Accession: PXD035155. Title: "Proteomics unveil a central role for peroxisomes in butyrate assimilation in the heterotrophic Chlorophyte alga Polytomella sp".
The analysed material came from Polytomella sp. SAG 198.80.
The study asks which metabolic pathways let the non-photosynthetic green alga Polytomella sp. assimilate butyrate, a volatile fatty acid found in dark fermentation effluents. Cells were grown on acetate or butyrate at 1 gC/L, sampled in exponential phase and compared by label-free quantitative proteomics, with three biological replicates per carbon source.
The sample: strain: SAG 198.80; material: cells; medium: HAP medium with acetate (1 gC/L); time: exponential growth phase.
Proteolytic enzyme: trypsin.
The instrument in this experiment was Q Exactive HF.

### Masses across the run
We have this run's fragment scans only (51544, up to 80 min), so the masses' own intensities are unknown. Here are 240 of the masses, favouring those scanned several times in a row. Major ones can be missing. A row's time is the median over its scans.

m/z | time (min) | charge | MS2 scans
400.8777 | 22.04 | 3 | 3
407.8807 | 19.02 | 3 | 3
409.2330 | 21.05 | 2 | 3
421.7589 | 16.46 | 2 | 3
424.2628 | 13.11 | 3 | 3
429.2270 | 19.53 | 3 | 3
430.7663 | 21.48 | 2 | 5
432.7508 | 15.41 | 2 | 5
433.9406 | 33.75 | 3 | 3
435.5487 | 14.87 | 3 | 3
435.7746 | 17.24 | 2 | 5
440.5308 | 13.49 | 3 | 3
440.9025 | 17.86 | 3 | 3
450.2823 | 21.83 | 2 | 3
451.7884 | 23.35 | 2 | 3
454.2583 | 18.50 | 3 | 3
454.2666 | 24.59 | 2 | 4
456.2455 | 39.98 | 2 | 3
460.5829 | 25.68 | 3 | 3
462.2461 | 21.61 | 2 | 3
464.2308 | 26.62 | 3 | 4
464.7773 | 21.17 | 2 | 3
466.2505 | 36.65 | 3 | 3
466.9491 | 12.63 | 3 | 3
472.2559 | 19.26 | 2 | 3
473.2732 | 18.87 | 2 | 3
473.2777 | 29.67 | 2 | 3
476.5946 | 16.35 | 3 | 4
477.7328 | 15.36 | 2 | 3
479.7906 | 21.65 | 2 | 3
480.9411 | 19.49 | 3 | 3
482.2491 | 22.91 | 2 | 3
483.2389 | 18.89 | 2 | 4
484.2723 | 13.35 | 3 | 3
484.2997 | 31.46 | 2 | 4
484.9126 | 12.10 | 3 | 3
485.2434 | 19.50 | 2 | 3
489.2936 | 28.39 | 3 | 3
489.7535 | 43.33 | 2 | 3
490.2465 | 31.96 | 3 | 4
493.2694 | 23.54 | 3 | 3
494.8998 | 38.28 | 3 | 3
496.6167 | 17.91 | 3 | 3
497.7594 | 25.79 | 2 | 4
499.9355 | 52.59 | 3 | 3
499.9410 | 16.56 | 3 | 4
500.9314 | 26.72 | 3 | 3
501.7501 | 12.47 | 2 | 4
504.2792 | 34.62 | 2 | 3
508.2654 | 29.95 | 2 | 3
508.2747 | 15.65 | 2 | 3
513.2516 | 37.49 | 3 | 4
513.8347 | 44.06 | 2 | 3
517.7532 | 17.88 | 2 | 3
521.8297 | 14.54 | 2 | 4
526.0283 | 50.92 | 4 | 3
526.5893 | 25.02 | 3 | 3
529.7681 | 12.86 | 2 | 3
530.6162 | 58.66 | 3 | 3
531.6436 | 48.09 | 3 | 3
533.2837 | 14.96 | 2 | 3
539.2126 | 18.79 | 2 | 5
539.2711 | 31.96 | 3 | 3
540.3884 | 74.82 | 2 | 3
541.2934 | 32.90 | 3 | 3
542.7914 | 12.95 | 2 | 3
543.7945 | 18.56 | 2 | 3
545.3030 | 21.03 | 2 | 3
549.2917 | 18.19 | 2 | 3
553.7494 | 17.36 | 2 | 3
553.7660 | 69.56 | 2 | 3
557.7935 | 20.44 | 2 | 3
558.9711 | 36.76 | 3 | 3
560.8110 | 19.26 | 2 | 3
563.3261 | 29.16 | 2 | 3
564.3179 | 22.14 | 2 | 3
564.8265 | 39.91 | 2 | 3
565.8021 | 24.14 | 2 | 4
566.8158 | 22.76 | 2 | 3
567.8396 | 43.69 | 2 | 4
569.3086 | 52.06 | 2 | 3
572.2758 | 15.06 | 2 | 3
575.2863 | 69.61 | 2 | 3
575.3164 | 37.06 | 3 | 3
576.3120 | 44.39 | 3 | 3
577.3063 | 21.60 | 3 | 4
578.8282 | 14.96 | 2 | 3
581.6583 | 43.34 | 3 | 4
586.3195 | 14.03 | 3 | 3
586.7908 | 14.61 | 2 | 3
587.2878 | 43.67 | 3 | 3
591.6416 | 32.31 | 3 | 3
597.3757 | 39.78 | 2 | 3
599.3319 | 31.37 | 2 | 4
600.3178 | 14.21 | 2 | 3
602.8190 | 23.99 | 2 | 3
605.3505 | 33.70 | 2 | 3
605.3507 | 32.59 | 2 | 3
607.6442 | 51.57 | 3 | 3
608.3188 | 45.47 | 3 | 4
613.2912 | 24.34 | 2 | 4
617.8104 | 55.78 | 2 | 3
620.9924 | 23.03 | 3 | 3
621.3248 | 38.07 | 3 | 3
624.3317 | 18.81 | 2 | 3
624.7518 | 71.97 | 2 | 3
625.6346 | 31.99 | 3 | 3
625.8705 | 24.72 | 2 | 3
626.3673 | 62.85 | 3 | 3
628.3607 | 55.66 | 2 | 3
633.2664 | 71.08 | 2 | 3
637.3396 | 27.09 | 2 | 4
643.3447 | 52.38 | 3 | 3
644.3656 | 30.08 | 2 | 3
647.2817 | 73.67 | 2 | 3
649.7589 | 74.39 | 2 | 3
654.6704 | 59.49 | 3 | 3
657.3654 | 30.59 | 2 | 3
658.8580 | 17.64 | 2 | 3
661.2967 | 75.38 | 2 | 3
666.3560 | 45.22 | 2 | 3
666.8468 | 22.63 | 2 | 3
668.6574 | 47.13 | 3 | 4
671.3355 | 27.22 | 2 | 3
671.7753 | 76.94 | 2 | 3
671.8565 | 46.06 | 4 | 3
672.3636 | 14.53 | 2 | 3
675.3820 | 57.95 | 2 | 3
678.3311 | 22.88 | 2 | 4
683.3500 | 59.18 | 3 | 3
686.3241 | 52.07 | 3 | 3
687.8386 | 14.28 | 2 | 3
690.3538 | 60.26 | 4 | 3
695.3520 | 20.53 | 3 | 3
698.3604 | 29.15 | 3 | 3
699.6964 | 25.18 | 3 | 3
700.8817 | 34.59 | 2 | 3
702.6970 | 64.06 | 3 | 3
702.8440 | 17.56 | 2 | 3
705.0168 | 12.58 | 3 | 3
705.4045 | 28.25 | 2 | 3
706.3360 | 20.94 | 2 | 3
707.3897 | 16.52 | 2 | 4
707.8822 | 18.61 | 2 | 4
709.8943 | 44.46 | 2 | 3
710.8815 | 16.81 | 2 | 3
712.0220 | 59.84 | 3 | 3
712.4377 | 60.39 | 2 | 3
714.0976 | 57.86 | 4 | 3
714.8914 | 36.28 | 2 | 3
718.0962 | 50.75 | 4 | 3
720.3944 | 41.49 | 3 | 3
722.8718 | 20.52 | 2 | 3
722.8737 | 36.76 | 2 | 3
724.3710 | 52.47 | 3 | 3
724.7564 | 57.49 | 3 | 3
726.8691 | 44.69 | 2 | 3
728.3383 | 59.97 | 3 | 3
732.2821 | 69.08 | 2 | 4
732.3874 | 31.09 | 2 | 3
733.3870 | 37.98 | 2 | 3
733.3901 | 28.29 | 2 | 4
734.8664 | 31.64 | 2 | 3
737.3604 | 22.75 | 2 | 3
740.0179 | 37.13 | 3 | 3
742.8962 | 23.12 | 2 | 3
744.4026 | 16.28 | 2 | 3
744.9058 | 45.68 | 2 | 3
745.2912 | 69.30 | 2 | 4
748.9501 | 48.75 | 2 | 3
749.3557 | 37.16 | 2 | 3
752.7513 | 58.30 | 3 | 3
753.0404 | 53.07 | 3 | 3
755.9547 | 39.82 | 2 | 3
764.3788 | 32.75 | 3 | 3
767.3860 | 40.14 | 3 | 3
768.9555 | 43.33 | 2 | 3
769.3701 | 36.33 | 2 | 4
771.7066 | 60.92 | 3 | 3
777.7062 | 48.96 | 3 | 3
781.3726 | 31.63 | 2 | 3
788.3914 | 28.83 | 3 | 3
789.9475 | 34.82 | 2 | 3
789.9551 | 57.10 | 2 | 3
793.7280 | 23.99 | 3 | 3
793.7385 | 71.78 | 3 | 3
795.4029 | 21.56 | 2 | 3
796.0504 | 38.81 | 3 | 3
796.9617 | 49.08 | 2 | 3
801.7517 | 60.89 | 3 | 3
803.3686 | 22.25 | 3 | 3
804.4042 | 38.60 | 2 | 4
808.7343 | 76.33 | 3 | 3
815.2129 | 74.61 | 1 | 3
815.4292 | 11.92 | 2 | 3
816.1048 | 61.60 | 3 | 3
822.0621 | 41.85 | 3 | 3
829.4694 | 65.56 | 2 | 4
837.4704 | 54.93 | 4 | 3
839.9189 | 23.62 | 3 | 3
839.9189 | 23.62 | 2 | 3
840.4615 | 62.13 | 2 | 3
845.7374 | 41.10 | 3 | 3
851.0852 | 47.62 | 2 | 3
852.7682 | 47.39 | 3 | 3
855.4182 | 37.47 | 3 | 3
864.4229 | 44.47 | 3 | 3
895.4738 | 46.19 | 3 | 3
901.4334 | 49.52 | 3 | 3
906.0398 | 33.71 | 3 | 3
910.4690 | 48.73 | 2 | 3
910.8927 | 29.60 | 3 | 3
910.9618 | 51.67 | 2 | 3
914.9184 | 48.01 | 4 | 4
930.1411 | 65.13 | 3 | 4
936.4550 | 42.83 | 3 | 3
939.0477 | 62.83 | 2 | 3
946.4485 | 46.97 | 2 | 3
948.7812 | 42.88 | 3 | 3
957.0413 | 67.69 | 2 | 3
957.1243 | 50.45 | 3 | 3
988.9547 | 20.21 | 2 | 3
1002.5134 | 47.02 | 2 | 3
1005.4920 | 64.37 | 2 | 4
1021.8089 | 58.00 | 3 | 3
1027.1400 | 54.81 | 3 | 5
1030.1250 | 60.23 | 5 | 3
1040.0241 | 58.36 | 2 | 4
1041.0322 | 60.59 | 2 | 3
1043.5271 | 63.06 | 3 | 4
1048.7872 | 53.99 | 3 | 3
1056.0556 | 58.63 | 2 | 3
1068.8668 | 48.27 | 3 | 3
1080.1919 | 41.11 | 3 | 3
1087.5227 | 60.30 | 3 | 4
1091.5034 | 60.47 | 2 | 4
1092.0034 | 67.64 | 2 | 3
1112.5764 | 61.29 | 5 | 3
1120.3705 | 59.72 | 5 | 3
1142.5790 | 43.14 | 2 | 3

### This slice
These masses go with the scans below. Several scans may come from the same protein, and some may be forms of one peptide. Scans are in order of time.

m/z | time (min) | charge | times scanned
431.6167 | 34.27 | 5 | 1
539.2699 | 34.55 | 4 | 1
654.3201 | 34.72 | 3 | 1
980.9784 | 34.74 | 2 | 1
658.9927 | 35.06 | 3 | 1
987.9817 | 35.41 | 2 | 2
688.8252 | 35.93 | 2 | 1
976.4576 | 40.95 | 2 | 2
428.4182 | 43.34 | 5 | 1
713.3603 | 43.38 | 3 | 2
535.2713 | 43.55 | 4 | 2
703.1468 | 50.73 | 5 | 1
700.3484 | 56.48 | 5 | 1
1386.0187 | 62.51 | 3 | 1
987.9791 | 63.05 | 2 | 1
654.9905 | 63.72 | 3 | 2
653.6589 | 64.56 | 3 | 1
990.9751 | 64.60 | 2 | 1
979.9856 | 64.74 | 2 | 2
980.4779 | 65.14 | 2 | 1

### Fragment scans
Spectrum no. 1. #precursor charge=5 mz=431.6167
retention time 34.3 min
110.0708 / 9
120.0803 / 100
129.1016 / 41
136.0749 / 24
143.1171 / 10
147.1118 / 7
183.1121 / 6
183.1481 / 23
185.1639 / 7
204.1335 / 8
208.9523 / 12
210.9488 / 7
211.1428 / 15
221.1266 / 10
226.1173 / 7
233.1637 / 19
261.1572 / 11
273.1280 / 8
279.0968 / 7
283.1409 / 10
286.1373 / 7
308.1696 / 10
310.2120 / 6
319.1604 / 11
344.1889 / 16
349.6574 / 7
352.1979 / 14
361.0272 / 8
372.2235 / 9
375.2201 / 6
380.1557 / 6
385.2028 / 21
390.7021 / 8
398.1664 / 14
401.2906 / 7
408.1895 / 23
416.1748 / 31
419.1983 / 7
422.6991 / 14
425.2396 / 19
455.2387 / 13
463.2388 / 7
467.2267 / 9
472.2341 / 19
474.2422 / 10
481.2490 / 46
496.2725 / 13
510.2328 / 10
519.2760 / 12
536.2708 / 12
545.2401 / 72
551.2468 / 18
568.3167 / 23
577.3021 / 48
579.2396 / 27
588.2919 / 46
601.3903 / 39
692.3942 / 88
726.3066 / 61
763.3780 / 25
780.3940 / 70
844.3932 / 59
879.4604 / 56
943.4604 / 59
Interpretation: FGDKDYFKPLVDAIHNM[Oxidation]K, 0.90
From: Alpha-1,4 glucan phosphorylase (PPAR00522_LOCUS10682, A0A7S0V133, Polytomella parva)
Annotation: 110.07 = imm H, 120.08 = imm F, 129.10 = y1-H2O, 136.07 = imm Y, 147.11 = y1, 273.13 = y4^2, 286.14 = int VDA, 310.21 = int PLV, 344.19 = y3-CH4SO, 385.20 = y10^3, 390.70 = y7-CH4SO^2, 408.19 = y3, 416.17 = int GDKD, 422.70 = y7^2, 425.24 = int PLVD, 472.23 = y8^2, 481.25 = y4-CH4SO, 496.27 = int PLVDA, 545.24 = y4, 577.30 = y10^2, 726.31 = b6, 780.39 = y7-CH4SO, 844.39 = y7, 879.46 = y8-CH4SO, 943.46 = y8

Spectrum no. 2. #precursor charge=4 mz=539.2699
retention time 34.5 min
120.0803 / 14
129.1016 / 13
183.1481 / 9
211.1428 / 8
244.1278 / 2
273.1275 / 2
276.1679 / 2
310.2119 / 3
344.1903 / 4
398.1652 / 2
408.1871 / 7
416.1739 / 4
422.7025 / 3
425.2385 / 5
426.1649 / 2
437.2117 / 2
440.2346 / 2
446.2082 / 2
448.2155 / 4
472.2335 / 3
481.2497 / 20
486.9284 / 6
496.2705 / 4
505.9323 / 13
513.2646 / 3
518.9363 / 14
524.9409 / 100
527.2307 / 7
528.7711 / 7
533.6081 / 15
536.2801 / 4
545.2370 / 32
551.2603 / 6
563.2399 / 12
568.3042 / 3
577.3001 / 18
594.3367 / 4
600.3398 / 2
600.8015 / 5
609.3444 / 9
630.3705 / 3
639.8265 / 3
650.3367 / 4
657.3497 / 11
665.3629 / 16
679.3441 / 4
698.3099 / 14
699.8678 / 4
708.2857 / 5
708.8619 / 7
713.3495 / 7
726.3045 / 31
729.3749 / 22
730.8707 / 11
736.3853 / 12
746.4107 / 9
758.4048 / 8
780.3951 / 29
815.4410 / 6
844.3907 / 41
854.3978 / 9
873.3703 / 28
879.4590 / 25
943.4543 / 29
Same neutral mass as scan 1, at another charge and at about the same time. Shared peaks include that scan's b6, y3, y4^2, y7, y7^2, y8, y8^2 and y10^2.
Interpretation: FGDKDYFKPLVDAIHNM[Oxidation]K, 0.99
From: Alpha-1,4 glucan phosphorylase (PPAR00522_LOCUS10682, A0A7S0V133, Polytomella parva)
Annotation: 120.08 = imm F, 129.10 = y1-H2O, 273.13 = y4^2, 310.21 = int PLV, 344.19 = y3-CH4SO, 408.19 = y3, 416.17 = int GDKD, 422.70 = y7^2, 425.24 = int PLVD, 426.16 = int DYF, 437.21 = int DAIH, 440.23 = y8-CH4SO^2, 448.22 = b4, 472.23 = y8^2, 481.25 = y4-CH4SO, 496.27 = int PLVDA, 528.77 = y9^2, 536.28 = int YFKP, 545.24 = b5-H2O, 563.24 = b5, 577.30 = y10^2, 665.36 = y6-CH4SO, 698.31 = a6, 708.29 = b6-H2O, 713.35 = b12^2, 726.30 = b6, 780.40 = y7-CH4SO, 844.39 = y7, 873.37 = b7, 879.46 = y8-CH4SO, 943.45 = y8

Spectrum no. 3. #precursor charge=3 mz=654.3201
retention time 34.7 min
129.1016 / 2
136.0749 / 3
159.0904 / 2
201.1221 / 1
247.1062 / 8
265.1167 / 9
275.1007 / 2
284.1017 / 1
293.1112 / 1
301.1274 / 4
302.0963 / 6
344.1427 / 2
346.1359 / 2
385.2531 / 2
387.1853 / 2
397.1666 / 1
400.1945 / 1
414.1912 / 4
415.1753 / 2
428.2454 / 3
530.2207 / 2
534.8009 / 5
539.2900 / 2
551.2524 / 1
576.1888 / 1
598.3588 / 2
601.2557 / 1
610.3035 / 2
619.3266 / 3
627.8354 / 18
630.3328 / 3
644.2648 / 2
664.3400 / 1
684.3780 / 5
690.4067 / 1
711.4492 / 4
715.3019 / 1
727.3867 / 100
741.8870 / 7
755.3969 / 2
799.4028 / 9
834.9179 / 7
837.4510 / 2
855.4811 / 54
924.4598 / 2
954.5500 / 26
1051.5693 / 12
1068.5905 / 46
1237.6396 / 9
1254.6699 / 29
Interpretation: EYADDIWNVKPC[Carbamidomethyl]RPVV, 0.99
From: Alpha-1,4 glucan phosphorylase (PPAR00522_LOCUS10682, A0A7S0V133, Polytomella parva)
Annotation: 136.07 = imm Y, 159.09 = imm W, 265.12 = a2, 275.10 = b2-H2O, 293.11 = b2, 301.13 = int WN, 302.10 = int ADD, 344.14 = int DDI, 346.14 = b3-H2O, 400.19 = int WNV, 414.19 = int PC[Carbamidomethyl]R, 428.25 = y7^2, 530.22 = int DDIW, 534.80 = y9^2, 576.19 = b5-H2O, 619.33 = y10-NH3^2, 627.84 = y10^2, 630.33 = y5, 684.38 = y11^2, 727.39 = y6, 741.89 = y12^2, 799.40 = y13^2, 834.92 = y14^2, 855.48 = y7, 954.55 = y8, 1051.57 = y9-NH3, 1068.59 = y9, 1237.64 = y10-NH3, 1254.67 = y10

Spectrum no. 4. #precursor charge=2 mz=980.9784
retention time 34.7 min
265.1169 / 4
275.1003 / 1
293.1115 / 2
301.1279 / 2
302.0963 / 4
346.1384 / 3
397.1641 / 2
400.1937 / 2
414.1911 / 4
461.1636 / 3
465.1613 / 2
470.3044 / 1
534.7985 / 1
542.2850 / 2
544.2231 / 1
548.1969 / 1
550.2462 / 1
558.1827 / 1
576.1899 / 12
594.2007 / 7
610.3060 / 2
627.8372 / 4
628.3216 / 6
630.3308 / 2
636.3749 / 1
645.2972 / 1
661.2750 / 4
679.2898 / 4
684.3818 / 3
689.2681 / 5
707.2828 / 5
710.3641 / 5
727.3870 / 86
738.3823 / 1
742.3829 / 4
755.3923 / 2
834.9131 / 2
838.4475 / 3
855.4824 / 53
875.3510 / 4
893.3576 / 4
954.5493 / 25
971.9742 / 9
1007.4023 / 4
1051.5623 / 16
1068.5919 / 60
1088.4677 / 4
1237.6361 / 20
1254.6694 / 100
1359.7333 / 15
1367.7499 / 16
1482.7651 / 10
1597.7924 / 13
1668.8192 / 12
Same neutral mass as scan 3, in a different charge state and at about the same time. The peaks in common include scan 3's y6, y7, y8, y9, y9^2, y10, y10^2 and y11^2.
Interpretation: EYADDIWNVKPC[Carbamidomethyl]RPVV, 0.99
From: Alpha-1,4 glucan phosphorylase (PPAR00522_LOCUS10682, A0A7S0V133, Polytomella parva)
Annotation: 265.12 = a2, 275.10 = b2-H2O, 293.11 = b2, 301.13 = int WN, 302.10 = int ADD, 346.14 = b3-H2O, 400.19 = int WNV, 414.19 = int PC[Carbamidomethyl]R, 461.16 = b4-H2O, 465.16 = int YADD, 470.30 = y4, 534.80 = y9^2, 542.29 = int KPC[Carbamidomethyl]R, 576.19 = b5-H2O, 594.20 = b5, 610.31 = int PC[Carbamidomethyl]RPV, 627.84 = y10^2, 630.33 = y5, 679.29 = a6, 684.38 = y11^2, 689.27 = b6-H2O, 707.28 = b6, 710.36 = y6-NH3, 727.39 = y6, 838.45 = y7-NH3, 855.48 = y7, 875.35 = b7-H2O, 893.36 = b7, 954.55 = y8, 971.97 = precursor-H2O^2, 1007.40 = b8, 1051.56 = y9-NH3, 1068.59 = y9, 1088.47 = b9-H2O, 1237.64 = y10-NH3, 1254.67 = y10, 1367.75 = y11, 1482.77 = y12, 1597.79 = y13

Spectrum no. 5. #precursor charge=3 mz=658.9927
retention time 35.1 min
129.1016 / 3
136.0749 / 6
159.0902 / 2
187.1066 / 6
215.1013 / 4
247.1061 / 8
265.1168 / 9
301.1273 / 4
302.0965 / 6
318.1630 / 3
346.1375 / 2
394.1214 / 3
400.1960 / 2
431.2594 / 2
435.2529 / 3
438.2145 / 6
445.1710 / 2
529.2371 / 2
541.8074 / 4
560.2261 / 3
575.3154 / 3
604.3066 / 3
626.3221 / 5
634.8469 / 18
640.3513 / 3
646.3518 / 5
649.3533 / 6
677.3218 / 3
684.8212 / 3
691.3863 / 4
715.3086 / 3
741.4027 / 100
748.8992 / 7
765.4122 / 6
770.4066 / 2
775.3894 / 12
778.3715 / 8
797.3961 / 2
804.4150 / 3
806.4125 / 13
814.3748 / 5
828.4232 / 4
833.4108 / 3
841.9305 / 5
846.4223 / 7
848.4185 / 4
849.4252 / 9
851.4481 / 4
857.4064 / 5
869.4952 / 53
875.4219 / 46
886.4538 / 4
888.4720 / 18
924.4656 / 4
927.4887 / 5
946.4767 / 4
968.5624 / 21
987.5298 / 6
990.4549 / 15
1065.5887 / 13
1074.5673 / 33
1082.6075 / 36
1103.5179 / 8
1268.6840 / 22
Compared with scan 4, this peptide measures about 14.01 Da heavier. Shifted by that mass, divided by the ion's charge: scan 4's y6 to 741.40, y7 to 869.50, y8 to 968.56, y9 to 1082.61, y9^2 to 541.81.
Interpretation: EYADDIWNVKPC[Propionamide]RPVV, 0.70
From: Alpha-1,4 glucan phosphorylase (PPAR00522_LOCUS10682, A0A7S0V133, Polytomella parva), if the peptide is right
Annotation: 136.07 = imm Y, 159.09 = imm W, 265.12 = a2, 301.13 = int WN, 302.10 = int ADD, 346.14 = b3-H2O, 400.20 = int WNV, 435.25 = y7^2, 529.24 = int DIWN, 541.81 = y9^2, 634.85 = y10^2, 691.39 = y11^2, 741.40 = y6, 748.90 = y12^2, 806.41 = y13^2, 833.41 = y14-NH3^2, 841.93 = y14^2, 869.50 = y7, 968.56 = y8, 1065.59 = y9-NH3, 1082.61 = y9, 1268.68 = y10

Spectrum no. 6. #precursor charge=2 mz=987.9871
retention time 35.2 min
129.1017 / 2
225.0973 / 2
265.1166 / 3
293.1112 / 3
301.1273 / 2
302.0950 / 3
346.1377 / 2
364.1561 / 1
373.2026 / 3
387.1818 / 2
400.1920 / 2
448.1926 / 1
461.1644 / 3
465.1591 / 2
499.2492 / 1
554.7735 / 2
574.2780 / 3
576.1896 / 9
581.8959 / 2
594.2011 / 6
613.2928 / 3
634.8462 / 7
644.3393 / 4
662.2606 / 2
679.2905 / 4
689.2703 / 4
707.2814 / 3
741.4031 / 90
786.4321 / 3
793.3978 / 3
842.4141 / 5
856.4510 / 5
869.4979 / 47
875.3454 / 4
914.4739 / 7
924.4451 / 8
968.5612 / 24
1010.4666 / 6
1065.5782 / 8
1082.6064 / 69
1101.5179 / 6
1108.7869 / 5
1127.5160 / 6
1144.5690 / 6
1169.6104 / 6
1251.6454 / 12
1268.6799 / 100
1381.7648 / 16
Compared with scan 4, the neutral mass is about 14.02 Da heavier. Shared peaks include that scan's b2, b5 and b6. Shifted by that mass: that scan's y6 to 741.40, y7 to 869.50, y8 to 968.56, y9 to 1082.61, y10 to 1268.68.
Interpretation: EYADDIWNVKPC[Carbamidomethyl]R[Methyl]PVV, 0.85
From: Alpha-1,4 glucan phosphorylase (PPAR00522_LOCUS10682, A0A7S0V133, Polytomella parva)
Annotation: 265.12 = a2, 293.11 = b2, 301.13 = int WN, 302.10 = int ADD, 346.14 = b3-H2O, 400.19 = int WNV, 461.16 = b4-H2O, 465.16 = int YADD, 576.19 = b5-H2O, 594.20 = b5, 634.85 = y10^2, 679.29 = a6, 689.27 = b6-H2O, 707.28 = b6, 741.40 = y6, 869.50 = y7, 875.35 = b7-H2O, 968.56 = y8, 1065.58 = y9-NH3, 1082.61 = y9, 1268.68 = y10, 1381.76 = y11

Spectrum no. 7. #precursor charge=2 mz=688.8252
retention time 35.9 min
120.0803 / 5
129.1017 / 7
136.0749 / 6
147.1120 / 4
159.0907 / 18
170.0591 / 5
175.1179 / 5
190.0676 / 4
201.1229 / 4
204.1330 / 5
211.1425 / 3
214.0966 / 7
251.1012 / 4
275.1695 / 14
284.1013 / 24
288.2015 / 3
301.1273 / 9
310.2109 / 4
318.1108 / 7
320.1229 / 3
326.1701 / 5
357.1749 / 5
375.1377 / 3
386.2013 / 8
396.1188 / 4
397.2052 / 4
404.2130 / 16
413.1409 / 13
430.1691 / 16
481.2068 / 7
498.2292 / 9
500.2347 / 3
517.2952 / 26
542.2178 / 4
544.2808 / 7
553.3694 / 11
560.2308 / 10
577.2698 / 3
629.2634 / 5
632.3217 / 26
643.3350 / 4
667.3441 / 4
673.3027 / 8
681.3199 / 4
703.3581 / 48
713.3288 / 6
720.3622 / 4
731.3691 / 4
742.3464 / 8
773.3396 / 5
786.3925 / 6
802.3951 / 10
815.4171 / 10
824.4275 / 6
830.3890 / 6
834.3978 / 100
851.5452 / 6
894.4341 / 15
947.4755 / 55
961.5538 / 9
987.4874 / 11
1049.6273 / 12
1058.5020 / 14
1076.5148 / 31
Interpretation: WNEIMADIEAGK, 0.99
From: Alpha-1,4 glucan phosphorylase (PPAR00522_LOCUS10682, A0A7S0V133, Polytomella parva)
Annotation: 129.10 = y1-H2O, 147.11 = y1, 159.09 = imm W, 204.13 = y2, 275.17 = y3, 284.10 = b2-NH3, 301.13 = b2, 318.11 = int MAD, 357.17 = int NEI, 386.20 = y4-H2O, 404.21 = y4, 413.14 = b3-NH3, 430.17 = b3, 517.30 = y5, 632.32 = y6, 703.36 = y7, 834.40 = y8, 947.48 = y9, 1076.51 = y10

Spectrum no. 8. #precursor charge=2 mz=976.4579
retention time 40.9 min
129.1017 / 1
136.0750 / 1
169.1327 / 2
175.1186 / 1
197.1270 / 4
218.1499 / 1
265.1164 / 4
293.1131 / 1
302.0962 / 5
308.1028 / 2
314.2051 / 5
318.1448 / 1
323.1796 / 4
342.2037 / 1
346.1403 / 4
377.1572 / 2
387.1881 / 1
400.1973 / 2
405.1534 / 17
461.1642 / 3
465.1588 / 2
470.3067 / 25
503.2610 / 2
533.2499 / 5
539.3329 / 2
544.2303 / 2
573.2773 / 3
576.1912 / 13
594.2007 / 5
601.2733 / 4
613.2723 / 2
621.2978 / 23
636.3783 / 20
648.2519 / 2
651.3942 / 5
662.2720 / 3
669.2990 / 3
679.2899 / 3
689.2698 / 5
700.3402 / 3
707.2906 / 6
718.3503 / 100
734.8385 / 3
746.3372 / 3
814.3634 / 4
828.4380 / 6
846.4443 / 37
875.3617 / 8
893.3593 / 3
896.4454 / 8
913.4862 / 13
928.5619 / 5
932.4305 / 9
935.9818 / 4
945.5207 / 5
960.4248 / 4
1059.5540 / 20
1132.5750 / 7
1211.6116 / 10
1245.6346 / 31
Relative to scan 3, this peptide measures about 9.04 Da lighter. Shared peaks include that scan's b2. Shifted by that mass: that scan's y5 to 621.30, y6 to 718.35, y7 to 846.44, y8 to 945.52, y9 to 1059.55.
Interpretation: EYADDIWNVKPC[Trioxidation]RPVV, 0.90
From: Alpha-1,4 glucan phosphorylase (PPAR00522_LOCUS10682, A0A7S0V133, Polytomella parva)
Annotation: 136.08 = imm Y, 169.13 = int PV-CO, 197.13 = int PV, 265.12 = a2, 293.11 = b2, 302.10 = int ADD, 308.10 = int C[Trioxidation]R, 314.21 = y3, 346.14 = b3-H2O, 400.20 = int WNV, 405.15 = int PC[Trioxidation]R, 461.16 = b4-H2O, 465.16 = int YADD, 470.31 = y4, 533.25 = int KPC[Trioxidation]R, 576.19 = b5-H2O, 594.20 = b5, 601.27 = int PC[Trioxidation]RPV, 621.30 = y5, 679.29 = a6, 689.27 = b6-H2O, 707.29 = b6, 718.35 = y6, 846.44 = y7, 893.36 = b7, 945.52 = y8, 1059.55 = y9, 1245.63 = y10

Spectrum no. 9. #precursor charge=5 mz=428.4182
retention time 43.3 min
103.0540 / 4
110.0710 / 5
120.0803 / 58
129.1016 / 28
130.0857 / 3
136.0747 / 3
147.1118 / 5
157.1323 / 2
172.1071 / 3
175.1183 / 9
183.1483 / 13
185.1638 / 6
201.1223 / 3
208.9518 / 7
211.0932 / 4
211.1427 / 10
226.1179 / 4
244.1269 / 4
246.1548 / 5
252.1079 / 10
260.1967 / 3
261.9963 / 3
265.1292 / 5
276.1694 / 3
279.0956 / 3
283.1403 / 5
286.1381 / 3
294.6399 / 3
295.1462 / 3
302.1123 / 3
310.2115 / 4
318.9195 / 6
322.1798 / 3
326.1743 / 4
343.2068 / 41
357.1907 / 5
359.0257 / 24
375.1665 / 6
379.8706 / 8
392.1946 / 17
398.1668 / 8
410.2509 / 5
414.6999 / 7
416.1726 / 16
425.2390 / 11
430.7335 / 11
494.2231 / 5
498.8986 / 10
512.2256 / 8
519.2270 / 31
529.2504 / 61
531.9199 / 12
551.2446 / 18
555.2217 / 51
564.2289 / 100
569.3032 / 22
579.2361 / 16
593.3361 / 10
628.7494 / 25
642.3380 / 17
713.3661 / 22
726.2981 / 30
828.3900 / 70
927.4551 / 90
Against scan 1, this peptide measures about 15.99 Da lighter. Recurring here: that scan's b6 and y1. Moved by the same mass, divided by the ion's charge: that scan's y3 to 392.19, y4 to 529.25, y4^2 to 265.13, y7 to 828.39, y7^2 to 414.70.
Interpretation: FGDKDYFKPLVDAIHNMK, 0.99
From: Alpha-1,4 glucan phosphorylase (PPAR00522_LOCUS10682, A0A7S0V133, Polytomella parva)
Annotation: 110.07 = imm H, 120.08 = imm F, 129.10 = y1-H2O, 130.09 = y1-NH3, 136.07 = imm Y, 147.11 = y1, 183.15 = int PL-CO, 211.14 = int PL, 244.13 = int DK, 252.11 = int HN, 265.13 = y4^2, 276.17 = int FK, 279.10 = int DY, 286.14 = int VDA, 302.11 = b3-H2O, 310.21 = int PLV, 357.19 = y6^2, 375.17 = y3-NH3, 379.87 = y10^3, 392.19 = y3, 414.70 = y7^2, 416.17 = int GDKD, 425.24 = int PLVD, 512.23 = y4-NH3, 529.25 = y4, 569.30 = y10^2, 642.34 = y5, 713.37 = y6, 726.30 = b6, 828.39 = y7, 927.46 = y8

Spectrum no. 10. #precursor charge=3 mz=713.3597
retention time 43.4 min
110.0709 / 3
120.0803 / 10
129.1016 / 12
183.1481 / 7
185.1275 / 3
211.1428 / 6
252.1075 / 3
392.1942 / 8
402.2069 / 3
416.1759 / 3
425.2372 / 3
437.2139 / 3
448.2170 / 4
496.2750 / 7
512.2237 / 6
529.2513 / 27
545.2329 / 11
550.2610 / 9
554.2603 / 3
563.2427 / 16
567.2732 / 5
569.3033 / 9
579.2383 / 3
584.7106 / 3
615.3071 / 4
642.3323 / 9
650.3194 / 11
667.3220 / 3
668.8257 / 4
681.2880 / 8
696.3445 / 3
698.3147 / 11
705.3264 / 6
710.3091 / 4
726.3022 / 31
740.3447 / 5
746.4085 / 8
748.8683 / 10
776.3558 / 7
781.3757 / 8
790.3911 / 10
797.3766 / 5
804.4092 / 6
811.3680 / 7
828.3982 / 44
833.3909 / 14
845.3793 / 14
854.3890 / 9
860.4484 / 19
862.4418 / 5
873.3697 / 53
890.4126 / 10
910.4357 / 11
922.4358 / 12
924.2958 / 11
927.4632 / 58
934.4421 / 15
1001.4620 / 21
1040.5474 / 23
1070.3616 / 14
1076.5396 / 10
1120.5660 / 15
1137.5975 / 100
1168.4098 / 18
Same neutral mass as scan 9, in a different charge state and at about the same time. Shared peaks include that scan's b6, y3, y4, y5, y7, y8 and y10^2.
Interpretation: FGDKDYFKPLVDAIHNMK, 0.99
From: Alpha-1,4 glucan phosphorylase (PPAR00522_LOCUS10682, A0A7S0V133, Polytomella parva)
Annotation: 110.07 = imm H, 120.08 = imm F, 129.10 = y1-H2O, 183.15 = int PL-CO, 185.13 = int AI, 211.14 = int PL, 252.11 = int HN, 392.19 = y3, 416.18 = int GDKD, 425.24 = int PLVD, 437.21 = int DAIH, 448.22 = b4, 496.28 = int PLVDA, 512.22 = y4-NH3, 529.25 = y4, 545.23 = b5-H2O, 554.26 = int KDYF, 563.24 = b5, 569.30 = y10^2, 642.33 = y5, 696.34 = y6-NH3, 726.30 = b6, 748.87 = b13^2, 811.37 = y7-NH3, 828.40 = y7, 845.38 = a7, 873.37 = b7, 910.44 = y8-NH3, 927.46 = y8, 1001.46 = b8, 1040.55 = y9, 1120.57 = y10-NH3, 1137.60 = y10

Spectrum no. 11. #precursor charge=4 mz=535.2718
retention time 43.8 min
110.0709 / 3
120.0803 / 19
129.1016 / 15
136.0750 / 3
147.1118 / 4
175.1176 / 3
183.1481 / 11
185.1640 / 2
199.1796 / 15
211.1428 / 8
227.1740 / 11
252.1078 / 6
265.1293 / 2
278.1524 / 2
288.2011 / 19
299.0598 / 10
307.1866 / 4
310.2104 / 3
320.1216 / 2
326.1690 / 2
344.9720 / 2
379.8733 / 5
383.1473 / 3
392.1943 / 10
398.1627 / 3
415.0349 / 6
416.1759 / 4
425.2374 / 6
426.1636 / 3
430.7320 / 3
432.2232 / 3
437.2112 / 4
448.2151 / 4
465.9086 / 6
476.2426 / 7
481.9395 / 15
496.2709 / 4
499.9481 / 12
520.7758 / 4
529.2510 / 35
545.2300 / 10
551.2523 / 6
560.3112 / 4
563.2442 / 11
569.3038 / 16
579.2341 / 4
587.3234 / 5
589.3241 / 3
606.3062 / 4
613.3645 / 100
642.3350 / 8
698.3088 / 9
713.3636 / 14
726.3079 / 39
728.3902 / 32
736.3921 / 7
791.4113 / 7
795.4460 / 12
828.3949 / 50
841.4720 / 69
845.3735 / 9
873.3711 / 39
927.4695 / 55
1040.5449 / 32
The same neutral mass as scan 10, at another charge and at about the same time. Shared peaks include scan 10's b7, y3, y4, y5, y7, y8, y9 and y10^2.
Interpretation: FGDKDYFKPLVDAIHNMK, 0.99
From: Alpha-1,4 glucan phosphorylase (PPAR00522_LOCUS10682, A0A7S0V133, Polytomella parva)
Annotation: 110.07 = imm H, 120.08 = imm F, 129.10 = y1-H2O, 136.08 = imm Y, 147.11 = y1, 183.15 = int PL-CO, 211.14 = int PL, 252.11 = int HN, 265.13 = y4^2, 278.15 = y2, 310.21 = int PLV, 320.12 = b3, 379.87 = y10^3, 383.15 = int HNM, 392.19 = y3, 416.18 = int GDKD, 425.24 = int PLVD, 426.16 = int DYF, 437.21 = int DAIH, 448.22 = b4, 496.27 = int PLVDA, 520.78 = y9^2, 529.25 = y4, 545.23 = b5-H2O, 563.24 = b5, 569.30 = y10^2, 606.31 = b10^2, 642.34 = y5, 698.31 = a6, 713.36 = y6, 726.31 = b6, 828.39 = y7, 845.37 = a7, 873.37 = b7, 927.47 = y8, 1040.54 = y9

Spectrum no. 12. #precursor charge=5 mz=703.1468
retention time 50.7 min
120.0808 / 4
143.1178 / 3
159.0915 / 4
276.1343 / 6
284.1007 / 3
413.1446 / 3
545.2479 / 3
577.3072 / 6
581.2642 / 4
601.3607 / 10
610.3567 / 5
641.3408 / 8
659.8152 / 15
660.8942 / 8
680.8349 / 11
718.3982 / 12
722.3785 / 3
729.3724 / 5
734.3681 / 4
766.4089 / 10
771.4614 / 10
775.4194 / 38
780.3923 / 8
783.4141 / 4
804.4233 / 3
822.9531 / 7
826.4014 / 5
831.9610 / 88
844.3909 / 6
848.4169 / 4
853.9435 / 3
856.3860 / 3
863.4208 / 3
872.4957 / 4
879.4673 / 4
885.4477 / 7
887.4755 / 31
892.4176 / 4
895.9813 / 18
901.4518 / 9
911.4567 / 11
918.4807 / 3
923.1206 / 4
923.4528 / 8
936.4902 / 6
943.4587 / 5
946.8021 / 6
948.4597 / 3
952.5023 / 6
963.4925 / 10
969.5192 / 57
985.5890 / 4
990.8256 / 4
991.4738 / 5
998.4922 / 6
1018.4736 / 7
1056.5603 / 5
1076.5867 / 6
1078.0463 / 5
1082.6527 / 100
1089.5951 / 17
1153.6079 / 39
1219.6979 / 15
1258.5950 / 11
Compared with scan 2, this peptide measures about 1357.65 Da heavier. Shared peaks include that scan's y7, y8 and y10^2.
Interpretation: WNEIMADIEAGKFGDKDYFKPLVDAIHNM[Oxidation]K, 0.90
From: Alpha-1,4 glucan phosphorylase (PPAR00522_LOCUS10682, A0A7S0V133, Polytomella parva)
Annotation: 120.08 = imm F, 159.09 = imm W, 276.13 = y2-H2O, 284.10 = b2-NH3, 413.14 = b3-NH3, 545.25 = y4, 577.31 = y10^2, 641.34 = y11^2, 729.37 = y6, 780.39 = y20^3, 826.40 = y7-H2O, 844.39 = y7, 853.94 = y14^2, 879.47 = y8-CH4SO, 923.12 = y24^3, 923.45 = y24^3 isotope, 943.46 = y8, 946.80 = y25^3, 1056.56 = y9, 1089.60 = y10-CH4SO, 1153.61 = y10

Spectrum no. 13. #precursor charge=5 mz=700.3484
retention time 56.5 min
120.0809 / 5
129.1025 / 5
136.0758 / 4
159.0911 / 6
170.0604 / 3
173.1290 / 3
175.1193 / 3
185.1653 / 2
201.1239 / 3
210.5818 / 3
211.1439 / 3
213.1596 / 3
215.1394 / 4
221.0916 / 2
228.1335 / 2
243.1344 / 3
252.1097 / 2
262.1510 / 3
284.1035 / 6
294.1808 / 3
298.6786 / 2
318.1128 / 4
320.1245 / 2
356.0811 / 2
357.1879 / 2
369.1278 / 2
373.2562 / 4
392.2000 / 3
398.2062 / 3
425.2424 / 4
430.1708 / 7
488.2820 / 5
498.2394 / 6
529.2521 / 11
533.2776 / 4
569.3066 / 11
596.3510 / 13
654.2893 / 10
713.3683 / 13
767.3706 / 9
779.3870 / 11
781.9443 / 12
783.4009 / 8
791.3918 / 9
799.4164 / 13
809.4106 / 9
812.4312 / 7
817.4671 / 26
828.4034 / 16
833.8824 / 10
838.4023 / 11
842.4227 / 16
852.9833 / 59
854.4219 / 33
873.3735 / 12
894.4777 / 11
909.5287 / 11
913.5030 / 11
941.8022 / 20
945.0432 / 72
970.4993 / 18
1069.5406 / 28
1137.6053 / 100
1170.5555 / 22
Interpretation: WNEIMADIEAGKFGDKDYFKPLVDAIHNMK picked at isotope +2, 0.60
From: Alpha-1,4 glucan phosphorylase (PPAR00522_LOCUS10682, A0A7S0V133, Polytomella parva), if the peptide is right
Annotation: 120.08 = imm F, 129.10 = y1-H2O, 136.08 = imm Y, 159.09 = imm W, 284.10 = b2-NH3, 318.11 = int MAD, 320.12 = int FGD, 357.19 = y6^2, 392.20 = y3, 430.17 = b3, 529.25 = y4, 569.31 = y10^2, 713.37 = y6, 828.40 = y7, 1069.54 = y18^2, 1137.61 = y10

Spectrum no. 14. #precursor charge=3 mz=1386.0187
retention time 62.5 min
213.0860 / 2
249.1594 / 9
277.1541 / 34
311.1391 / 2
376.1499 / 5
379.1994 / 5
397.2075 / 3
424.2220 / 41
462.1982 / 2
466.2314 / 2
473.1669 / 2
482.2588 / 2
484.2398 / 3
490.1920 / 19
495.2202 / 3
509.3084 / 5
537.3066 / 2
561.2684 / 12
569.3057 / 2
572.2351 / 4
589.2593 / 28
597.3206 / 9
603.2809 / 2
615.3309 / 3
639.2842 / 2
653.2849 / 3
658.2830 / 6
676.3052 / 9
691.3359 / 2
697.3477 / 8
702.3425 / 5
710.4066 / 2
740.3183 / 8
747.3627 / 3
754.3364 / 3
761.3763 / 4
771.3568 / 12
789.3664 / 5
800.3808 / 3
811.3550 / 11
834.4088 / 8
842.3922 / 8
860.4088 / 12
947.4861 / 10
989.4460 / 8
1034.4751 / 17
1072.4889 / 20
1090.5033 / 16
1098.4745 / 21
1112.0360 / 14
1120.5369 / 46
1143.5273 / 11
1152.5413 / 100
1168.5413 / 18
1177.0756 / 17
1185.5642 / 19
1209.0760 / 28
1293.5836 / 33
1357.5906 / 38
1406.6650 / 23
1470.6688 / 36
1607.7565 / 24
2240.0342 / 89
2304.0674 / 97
Interpretation: LYFLPDYNVSLAETIIPAAELSQHISTAGTEASGTSNM[Oxidation]K, 0.90
From: Alpha-1,4 glucan phosphorylase (PPAR00522_LOCUS10682, A0A7S0V133, Polytomella parva)
Annotation: 213.09 = int PD, 249.16 = a2, 277.15 = b2, 311.14 = int YF, 376.15 = int PDY, 424.22 = b3, 462.20 = y9-NH3^2, 482.26 = int PAAEL, 490.19 = int PDYN, 495.22 = y4, 509.31 = a4, 537.31 = b4, 589.26 = int PDYNV, 653.28 = y6, 740.32 = y7, 747.36 = y8-CH4SO, 811.36 = y8, 1034.48 = y11-CH4SO, 1098.47 = y11, 1120.54 = y23-CH4SO^2, 1143.53 = y23-H2O^2, 1152.54 = y23^2, 1177.08 = y24-CH4SO^2, 1209.08 = y24^2, 1293.58 = y14-CH4SO, 1357.59 = y14, 1406.67 = y15-CH4SO, 1470.67 = y15, 1607.76 = y16, 2304.07 = y23

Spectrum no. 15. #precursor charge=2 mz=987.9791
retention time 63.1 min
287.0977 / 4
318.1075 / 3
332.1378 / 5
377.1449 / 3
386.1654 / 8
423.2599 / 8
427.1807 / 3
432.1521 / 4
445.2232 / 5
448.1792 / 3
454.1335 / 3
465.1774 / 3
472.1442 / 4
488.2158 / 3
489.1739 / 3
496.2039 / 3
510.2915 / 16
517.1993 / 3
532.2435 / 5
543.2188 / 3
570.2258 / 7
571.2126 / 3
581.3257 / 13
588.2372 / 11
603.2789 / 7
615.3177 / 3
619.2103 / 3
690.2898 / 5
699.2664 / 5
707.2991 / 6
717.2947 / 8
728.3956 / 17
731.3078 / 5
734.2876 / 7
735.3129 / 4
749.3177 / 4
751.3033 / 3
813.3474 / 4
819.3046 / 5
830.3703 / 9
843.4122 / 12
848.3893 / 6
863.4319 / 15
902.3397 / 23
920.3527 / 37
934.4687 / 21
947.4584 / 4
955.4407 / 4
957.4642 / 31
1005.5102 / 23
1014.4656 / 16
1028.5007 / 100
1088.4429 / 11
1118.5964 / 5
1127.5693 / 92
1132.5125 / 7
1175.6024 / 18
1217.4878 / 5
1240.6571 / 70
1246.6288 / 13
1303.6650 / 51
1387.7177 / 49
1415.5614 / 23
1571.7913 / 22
Interpretation: VGNDW[Oxidation]FLVANDFASYLK, 0.90
From: Alpha-1,4 glucan phosphorylase (PPAR00522_LOCUS10682, A0A7S0V133, Polytomella parva)
Annotation: 287.10 = int GND, 318.11 = int DW[Oxidation], 377.14 = int NDF, 386.17 = b4, 423.26 = y3, 432.15 = int NDW[Oxidation], 448.18 = int ANDF, 465.18 = int DW[Oxidation]F, 489.17 = int GNDW[Oxidation], 510.29 = y4, 570.23 = b5-H2O, 571.21 = b5-NH3, 581.33 = y5, 588.24 = b5, 717.29 = b6-H2O, 728.40 = y6, 735.31 = b6, 830.37 = b7-H2O, 843.41 = y7, 848.39 = b7, 947.46 = b8, 957.46 = y8, 1028.50 = y9, 1127.57 = y10, 1240.66 = y11, 1387.72 = y12, 1571.79 = y13-H2O

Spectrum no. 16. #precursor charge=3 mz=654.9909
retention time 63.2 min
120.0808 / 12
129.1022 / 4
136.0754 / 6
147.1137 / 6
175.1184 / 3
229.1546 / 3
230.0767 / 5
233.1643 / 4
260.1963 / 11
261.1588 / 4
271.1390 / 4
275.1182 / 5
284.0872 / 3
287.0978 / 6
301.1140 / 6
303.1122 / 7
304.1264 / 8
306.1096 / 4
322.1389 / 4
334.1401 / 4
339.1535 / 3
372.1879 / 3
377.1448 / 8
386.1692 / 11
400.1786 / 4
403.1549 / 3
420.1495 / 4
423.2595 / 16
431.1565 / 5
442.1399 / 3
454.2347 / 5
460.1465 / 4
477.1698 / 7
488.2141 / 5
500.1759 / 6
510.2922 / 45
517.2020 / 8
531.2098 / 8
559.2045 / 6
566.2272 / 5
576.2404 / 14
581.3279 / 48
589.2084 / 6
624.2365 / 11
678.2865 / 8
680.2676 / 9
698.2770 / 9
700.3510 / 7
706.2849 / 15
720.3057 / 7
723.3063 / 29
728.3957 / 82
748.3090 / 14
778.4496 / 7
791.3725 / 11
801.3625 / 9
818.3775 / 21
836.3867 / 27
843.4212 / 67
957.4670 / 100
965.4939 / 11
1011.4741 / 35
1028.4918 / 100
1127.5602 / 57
Compared with scan 15, the neutral mass is about 11.99 Da lighter. The peaks in common include that scan's y3, y4, y5, y6, y7, y8, y9 and y10. Moved by the same mass: scan 15's b5 to 576.24, b6 to 723.31, b7 to 836.39.
Interpretation: VGNDW[Trp->Kynurenin]FLVANDFASYLK, 0.90
From: Alpha-1,4 glucan phosphorylase (PPAR00522_LOCUS10682, A0A7S0V133, Polytomella parva)
Annotation: 120.08 = imm F, 129.10 = a2, 136.08 = imm Y, 147.11 = y1, 230.08 = int ND, 233.16 = int FL-CO, 260.20 = y2, 261.16 = int FL, 271.14 = b3, 287.10 = int GND, 301.11 = int AND, 304.13 = int ASY-H2O, 306.11 = int DW[Trp->Kynurenin], 322.14 = int ASY, 334.14 = int DFA, 377.14 = int NDF, 386.17 = b4, 400.18 = int VAND, 420.15 = int NDW[Trp->Kynurenin], 423.26 = y3, 477.17 = int GNDW[Trp->Kynurenin], 510.29 = y4, 576.24 = b5, 581.33 = y5, 706.28 = b6-NH3, 723.31 = b6, 728.40 = y6, 818.38 = b7-H2O, 836.39 = b7, 843.42 = y7, 957.47 = y8, 1011.47 = y9-NH3, 1028.49 = y9, 1127.56 = y10

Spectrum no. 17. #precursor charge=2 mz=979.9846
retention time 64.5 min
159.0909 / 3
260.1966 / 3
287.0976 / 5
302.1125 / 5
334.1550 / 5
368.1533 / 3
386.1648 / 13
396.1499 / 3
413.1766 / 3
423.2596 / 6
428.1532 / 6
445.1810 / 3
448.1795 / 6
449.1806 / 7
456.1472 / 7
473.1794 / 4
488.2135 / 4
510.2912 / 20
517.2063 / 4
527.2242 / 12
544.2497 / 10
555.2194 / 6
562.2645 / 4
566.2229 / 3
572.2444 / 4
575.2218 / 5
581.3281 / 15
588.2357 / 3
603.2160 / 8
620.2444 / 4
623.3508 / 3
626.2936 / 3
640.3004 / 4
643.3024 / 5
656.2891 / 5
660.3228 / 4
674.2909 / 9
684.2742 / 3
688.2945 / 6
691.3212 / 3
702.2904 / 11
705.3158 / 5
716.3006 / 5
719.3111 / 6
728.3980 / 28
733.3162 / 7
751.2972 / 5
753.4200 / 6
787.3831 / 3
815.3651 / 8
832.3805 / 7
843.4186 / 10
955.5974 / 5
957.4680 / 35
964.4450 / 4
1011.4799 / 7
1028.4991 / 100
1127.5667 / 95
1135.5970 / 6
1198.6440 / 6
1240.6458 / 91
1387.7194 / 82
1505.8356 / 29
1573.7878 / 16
Against scan 16, this peptide measures about 4.00 Da lighter. The peaks in common include that scan's y3, y4, y5, y6, y7, y8, y9 and y10. Shifted by that mass: that scan's b5 to 572.24, b6 to 719.31.
Interpretation: VGNDWFLVANDFASYLK, 0.99
From: Alpha-1,4 glucan phosphorylase (PPAR00522_LOCUS10682, A0A7S0V133, Polytomella parva)
Annotation: 159.09 = imm W, 260.20 = y2, 287.10 = int GND, 302.11 = int DW, 334.16 = int WF, 368.15 = b4-H2O, 386.16 = b4, 423.26 = y3, 448.18 = int ANDF, 449.18 = int DWF, 473.18 = int GNDW, 510.29 = y4, 544.25 = a5, 555.22 = b5-NH3, 562.26 = int DWFL, 572.24 = b5, 581.33 = y5, 691.32 = a6, 702.29 = b6-NH3, 719.31 = b6, 728.40 = y6, 815.37 = b7-NH3, 843.42 = y7, 957.47 = y8, 1011.48 = y9-NH3, 1028.50 = y9, 1127.57 = y10, 1240.65 = y11, 1387.72 = y12, 1573.79 = y13

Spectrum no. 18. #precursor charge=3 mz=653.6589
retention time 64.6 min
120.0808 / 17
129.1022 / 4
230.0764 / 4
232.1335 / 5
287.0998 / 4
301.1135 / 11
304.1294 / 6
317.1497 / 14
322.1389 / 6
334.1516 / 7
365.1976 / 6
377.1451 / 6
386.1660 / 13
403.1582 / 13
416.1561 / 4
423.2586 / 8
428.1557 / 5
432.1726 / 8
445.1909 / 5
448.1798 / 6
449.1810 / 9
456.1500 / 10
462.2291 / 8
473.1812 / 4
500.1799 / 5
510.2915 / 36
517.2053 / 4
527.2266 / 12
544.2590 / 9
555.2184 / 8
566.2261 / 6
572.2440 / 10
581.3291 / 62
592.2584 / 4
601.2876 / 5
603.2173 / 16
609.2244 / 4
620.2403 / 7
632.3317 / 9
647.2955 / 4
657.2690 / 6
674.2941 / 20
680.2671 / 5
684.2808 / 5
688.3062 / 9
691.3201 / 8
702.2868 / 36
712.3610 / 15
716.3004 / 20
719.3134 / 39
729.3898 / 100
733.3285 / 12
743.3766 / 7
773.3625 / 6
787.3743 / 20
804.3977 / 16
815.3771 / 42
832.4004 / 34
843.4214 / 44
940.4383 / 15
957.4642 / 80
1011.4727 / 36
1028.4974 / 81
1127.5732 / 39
The same neutral mass as scan 17, in a different charge state and at about the same time. Shared peaks include that scan's b6, y3, y4, y5, y7, y8, y9 and y10.
Interpretation: VGNDWFLVANDFASYLK, 0.99
From: Alpha-1,4 glucan phosphorylase (PPAR00522_LOCUS10682, A0A7S0V133, Polytomella parva)
Annotation: 120.08 = imm F, 129.10 = a2, 230.08 = int ND, 287.10 = int GND, 301.11 = int AND, 304.13 = int ASY-H2O, 322.14 = int ASY, 334.15 = int WF, 377.15 = int NDF, 386.17 = b4, 416.16 = int NDW, 423.26 = y3, 448.18 = int ANDF, 449.18 = int DWF, 510.29 = y4, 555.22 = b5-NH3, 572.24 = b5, 581.33 = y5, 691.32 = a6, 702.29 = b6-NH3, 719.31 = b6, 804.40 = a7, 815.38 = b7-NH3, 832.40 = b7, 843.42 = y7, 940.44 = y8-NH3, 957.46 = y8, 1011.47 = y9-NH3, 1028.50 = y9, 1127.57 = y10

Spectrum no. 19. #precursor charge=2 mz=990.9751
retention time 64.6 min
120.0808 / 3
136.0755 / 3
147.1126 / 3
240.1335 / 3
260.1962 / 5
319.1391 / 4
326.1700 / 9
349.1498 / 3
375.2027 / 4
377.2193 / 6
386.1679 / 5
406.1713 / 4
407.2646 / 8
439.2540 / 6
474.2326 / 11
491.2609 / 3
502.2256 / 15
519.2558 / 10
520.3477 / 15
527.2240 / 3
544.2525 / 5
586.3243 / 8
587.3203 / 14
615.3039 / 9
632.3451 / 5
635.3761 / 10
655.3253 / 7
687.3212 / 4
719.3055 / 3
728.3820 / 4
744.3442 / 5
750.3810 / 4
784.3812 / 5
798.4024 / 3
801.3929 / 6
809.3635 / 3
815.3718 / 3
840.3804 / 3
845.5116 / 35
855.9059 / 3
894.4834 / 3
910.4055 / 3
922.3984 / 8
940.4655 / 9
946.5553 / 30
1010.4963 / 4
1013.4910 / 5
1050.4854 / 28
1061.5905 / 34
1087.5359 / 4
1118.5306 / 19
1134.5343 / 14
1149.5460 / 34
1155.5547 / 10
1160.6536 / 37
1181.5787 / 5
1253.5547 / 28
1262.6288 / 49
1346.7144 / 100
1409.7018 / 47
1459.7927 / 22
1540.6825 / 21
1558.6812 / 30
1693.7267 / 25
Against scan 18, this peptide measures about 21.98 Da heavier. The peaks in common include that scan's b4 and b6. Shifted by that mass: that scan's y9 to 1050.49, y10 to 1149.55.
Interpretation: VGNDWFLVANDFASYLK with a sodium ion in place of a proton (+21.982 Da); the site is not settled, 0.90
From: Alpha-1,4 glucan phosphorylase (PPAR00522_LOCUS10682, A0A7S0V133, Polytomella parva)
Annotation: 120.08 = imm F, 136.08 = imm Y, 147.11 = y1, 260.20 = y2, 386.17 = b4, 719.31 = b6, 798.40 = y13^2, 815.37 = b7-NH3, 855.91 = y14^2, 1050.49 = y9, 1149.55 = y10, 1253.55 = b11, 1262.63 = y11, 1409.70 = y12, 1540.68 = b14-H2O, 1558.68 = b14

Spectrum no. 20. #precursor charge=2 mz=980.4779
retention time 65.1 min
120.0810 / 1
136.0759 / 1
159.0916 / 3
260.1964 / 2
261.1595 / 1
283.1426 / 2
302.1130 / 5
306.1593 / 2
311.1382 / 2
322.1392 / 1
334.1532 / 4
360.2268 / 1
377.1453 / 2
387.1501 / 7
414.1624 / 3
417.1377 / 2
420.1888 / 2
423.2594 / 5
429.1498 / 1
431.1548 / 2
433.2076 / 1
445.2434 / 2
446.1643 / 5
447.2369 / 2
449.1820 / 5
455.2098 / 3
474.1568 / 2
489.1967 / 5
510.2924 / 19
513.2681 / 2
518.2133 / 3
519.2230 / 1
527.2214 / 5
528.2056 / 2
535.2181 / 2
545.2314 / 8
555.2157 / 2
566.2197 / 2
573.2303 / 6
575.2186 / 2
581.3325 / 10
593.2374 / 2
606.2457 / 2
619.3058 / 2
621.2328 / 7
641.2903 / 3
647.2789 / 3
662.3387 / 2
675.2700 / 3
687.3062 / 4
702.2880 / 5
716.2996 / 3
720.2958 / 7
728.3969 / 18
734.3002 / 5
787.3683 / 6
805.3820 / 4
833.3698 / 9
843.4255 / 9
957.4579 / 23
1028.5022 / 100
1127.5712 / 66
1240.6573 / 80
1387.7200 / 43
Compared with scan 18, this peptide measures about 0.99 Da heavier. The peaks in common include scan 18's y3, y4, y5, y7, y8, y9 and y10. Moved by the same mass: that scan's b4 to 387.15, b5 to 573.23, b6 to 720.30.
Interpretation: VGN[Deamidated]DWFLVANDFASYLK, 0.95
From: Alpha-1,4 glucan phosphorylase (PPAR00522_LOCUS10682, A0A7S0V133, Polytomella parva)
Annotation: 120.08 = imm F, 136.08 = imm Y, 159.09 = imm W, 260.20 = y2, 261.16 = int FL, 302.11 = int DW, 306.16 = int WF-CO, 322.14 = int ASY, 334.15 = int WF, 360.23 = int FLV, 377.15 = int NDF, 387.15 = b4, 417.14 = int N[Deamidated]DW, 423.26 = y3, 447.24 = int WFL, 449.18 = int DWF, 510.29 = y4, 545.23 = a5, 555.22 = b5-H2O, 573.23 = b5, 581.33 = y5, 702.29 = b6-H2O, 720.30 = b6, 728.40 = y6, 843.43 = y7, 957.46 = y8, 1028.50 = y9, 1127.57 = y10, 1240.66 = y11, 1387.72 = y12

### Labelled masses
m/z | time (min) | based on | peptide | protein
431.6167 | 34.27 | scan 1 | FGDKDYFKPLVDAIHNM[Oxidation]K | Alpha-1,4 glucan phosphorylase (A0A7S0V133)
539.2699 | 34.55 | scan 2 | FGDKDYFKPLVDAIHNM[Oxidation]K | Alpha-1,4 glucan phosphorylase (A0A7S0V133)
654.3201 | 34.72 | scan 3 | EYADDIWNVKPC[Carbamidomethyl]RPVV | Alpha-1,4 glucan phosphorylase (A0A7S0V133)
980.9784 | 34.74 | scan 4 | EYADDIWNVKPC[Carbamidomethyl]RPVV | Alpha-1,4 glucan phosphorylase (A0A7S0V133)
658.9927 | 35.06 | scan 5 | EYADDIWNVKPC[Propionamide]RPVV (uncertain) | Alpha-1,4 glucan phosphorylase (A0A7S0V133), if the peptide is right
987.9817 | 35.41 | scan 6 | EYADDIWNVKPC[Carbamidomethyl]R[Methyl]PVV | Alpha-1,4 glucan phosphorylase (A0A7S0V133)
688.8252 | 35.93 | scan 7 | WNEIMADIEAGK | Alpha-1,4 glucan phosphorylase (A0A7S0V133)
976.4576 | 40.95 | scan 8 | EYADDIWNVKPC[Trioxidation]RPVV | Alpha-1,4 glucan phosphorylase (A0A7S0V133)
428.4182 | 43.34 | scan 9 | FGDKDYFKPLVDAIHNMK | Alpha-1,4 glucan phosphorylase (A0A7S0V133)
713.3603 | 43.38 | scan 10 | FGDKDYFKPLVDAIHNMK | Alpha-1,4 glucan phosphorylase (A0A7S0V133)
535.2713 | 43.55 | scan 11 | FGDKDYFKPLVDAIHNMK | Alpha-1,4 glucan phosphorylase (A0A7S0V133)
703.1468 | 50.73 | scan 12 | WNEIMADIEAGKFGDKDYFKPLVDAIHNM[Oxidation]K | Alpha-1,4 glucan phosphorylase (A0A7S0V133)
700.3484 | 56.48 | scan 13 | WNEIMADIEAGKFGDKDYFKPLVDAIHNMK picked at isotope +2 (uncertain) | Alpha-1,4 glucan phosphorylase (A0A7S0V133), if the peptide is right
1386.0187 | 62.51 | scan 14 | LYFLPDYNVSLAETIIPAAELSQHISTAGTEASGTSNM[Oxidation]K | Alpha-1,4 glucan phosphorylase (A0A7S0V133)
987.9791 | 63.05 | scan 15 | VGNDW[Oxidation]FLVANDFASYLK | Alpha-1,4 glucan phosphorylase (A0A7S0V133)
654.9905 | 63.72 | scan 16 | VGNDW[Trp->Kynurenin]FLVANDFASYLK | Alpha-1,4 glucan phosphorylase (A0A7S0V133)
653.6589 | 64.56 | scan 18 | VGNDWFLVANDFASYLK | Alpha-1,4 glucan phosphorylase (A0A7S0V133)
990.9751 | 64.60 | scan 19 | VGNDWFLVANDFASYLK and a sodium ion in place of a proton (+21.982 Da), position not fixed by the fragments | Alpha-1,4 glucan phosphorylase (A0A7S0V133)
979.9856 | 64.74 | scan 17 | VGNDWFLVANDFASYLK | Alpha-1,4 glucan phosphorylase (A0A7S0V133)
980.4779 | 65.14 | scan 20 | VGN[Deamidated]DWFLVANDFASYLK | Alpha-1,4 glucan phosphorylase (A0A7S0V133)

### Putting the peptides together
- Scans 1, 2, 3, 4, 6, 7, 8, 9, 10, 11, 12, 14, 15, 16, 17, 18, 19 and 20: 6 peptides of Alpha-1,4 glucan phosphorylase (PPAR00522_LOCUS10682, A0A7S0V133, Polytomella parva). These scans cover residues 689-727, 781-827 and 864-879 of its 879 residues. Scans 5 and 13 may belong here too.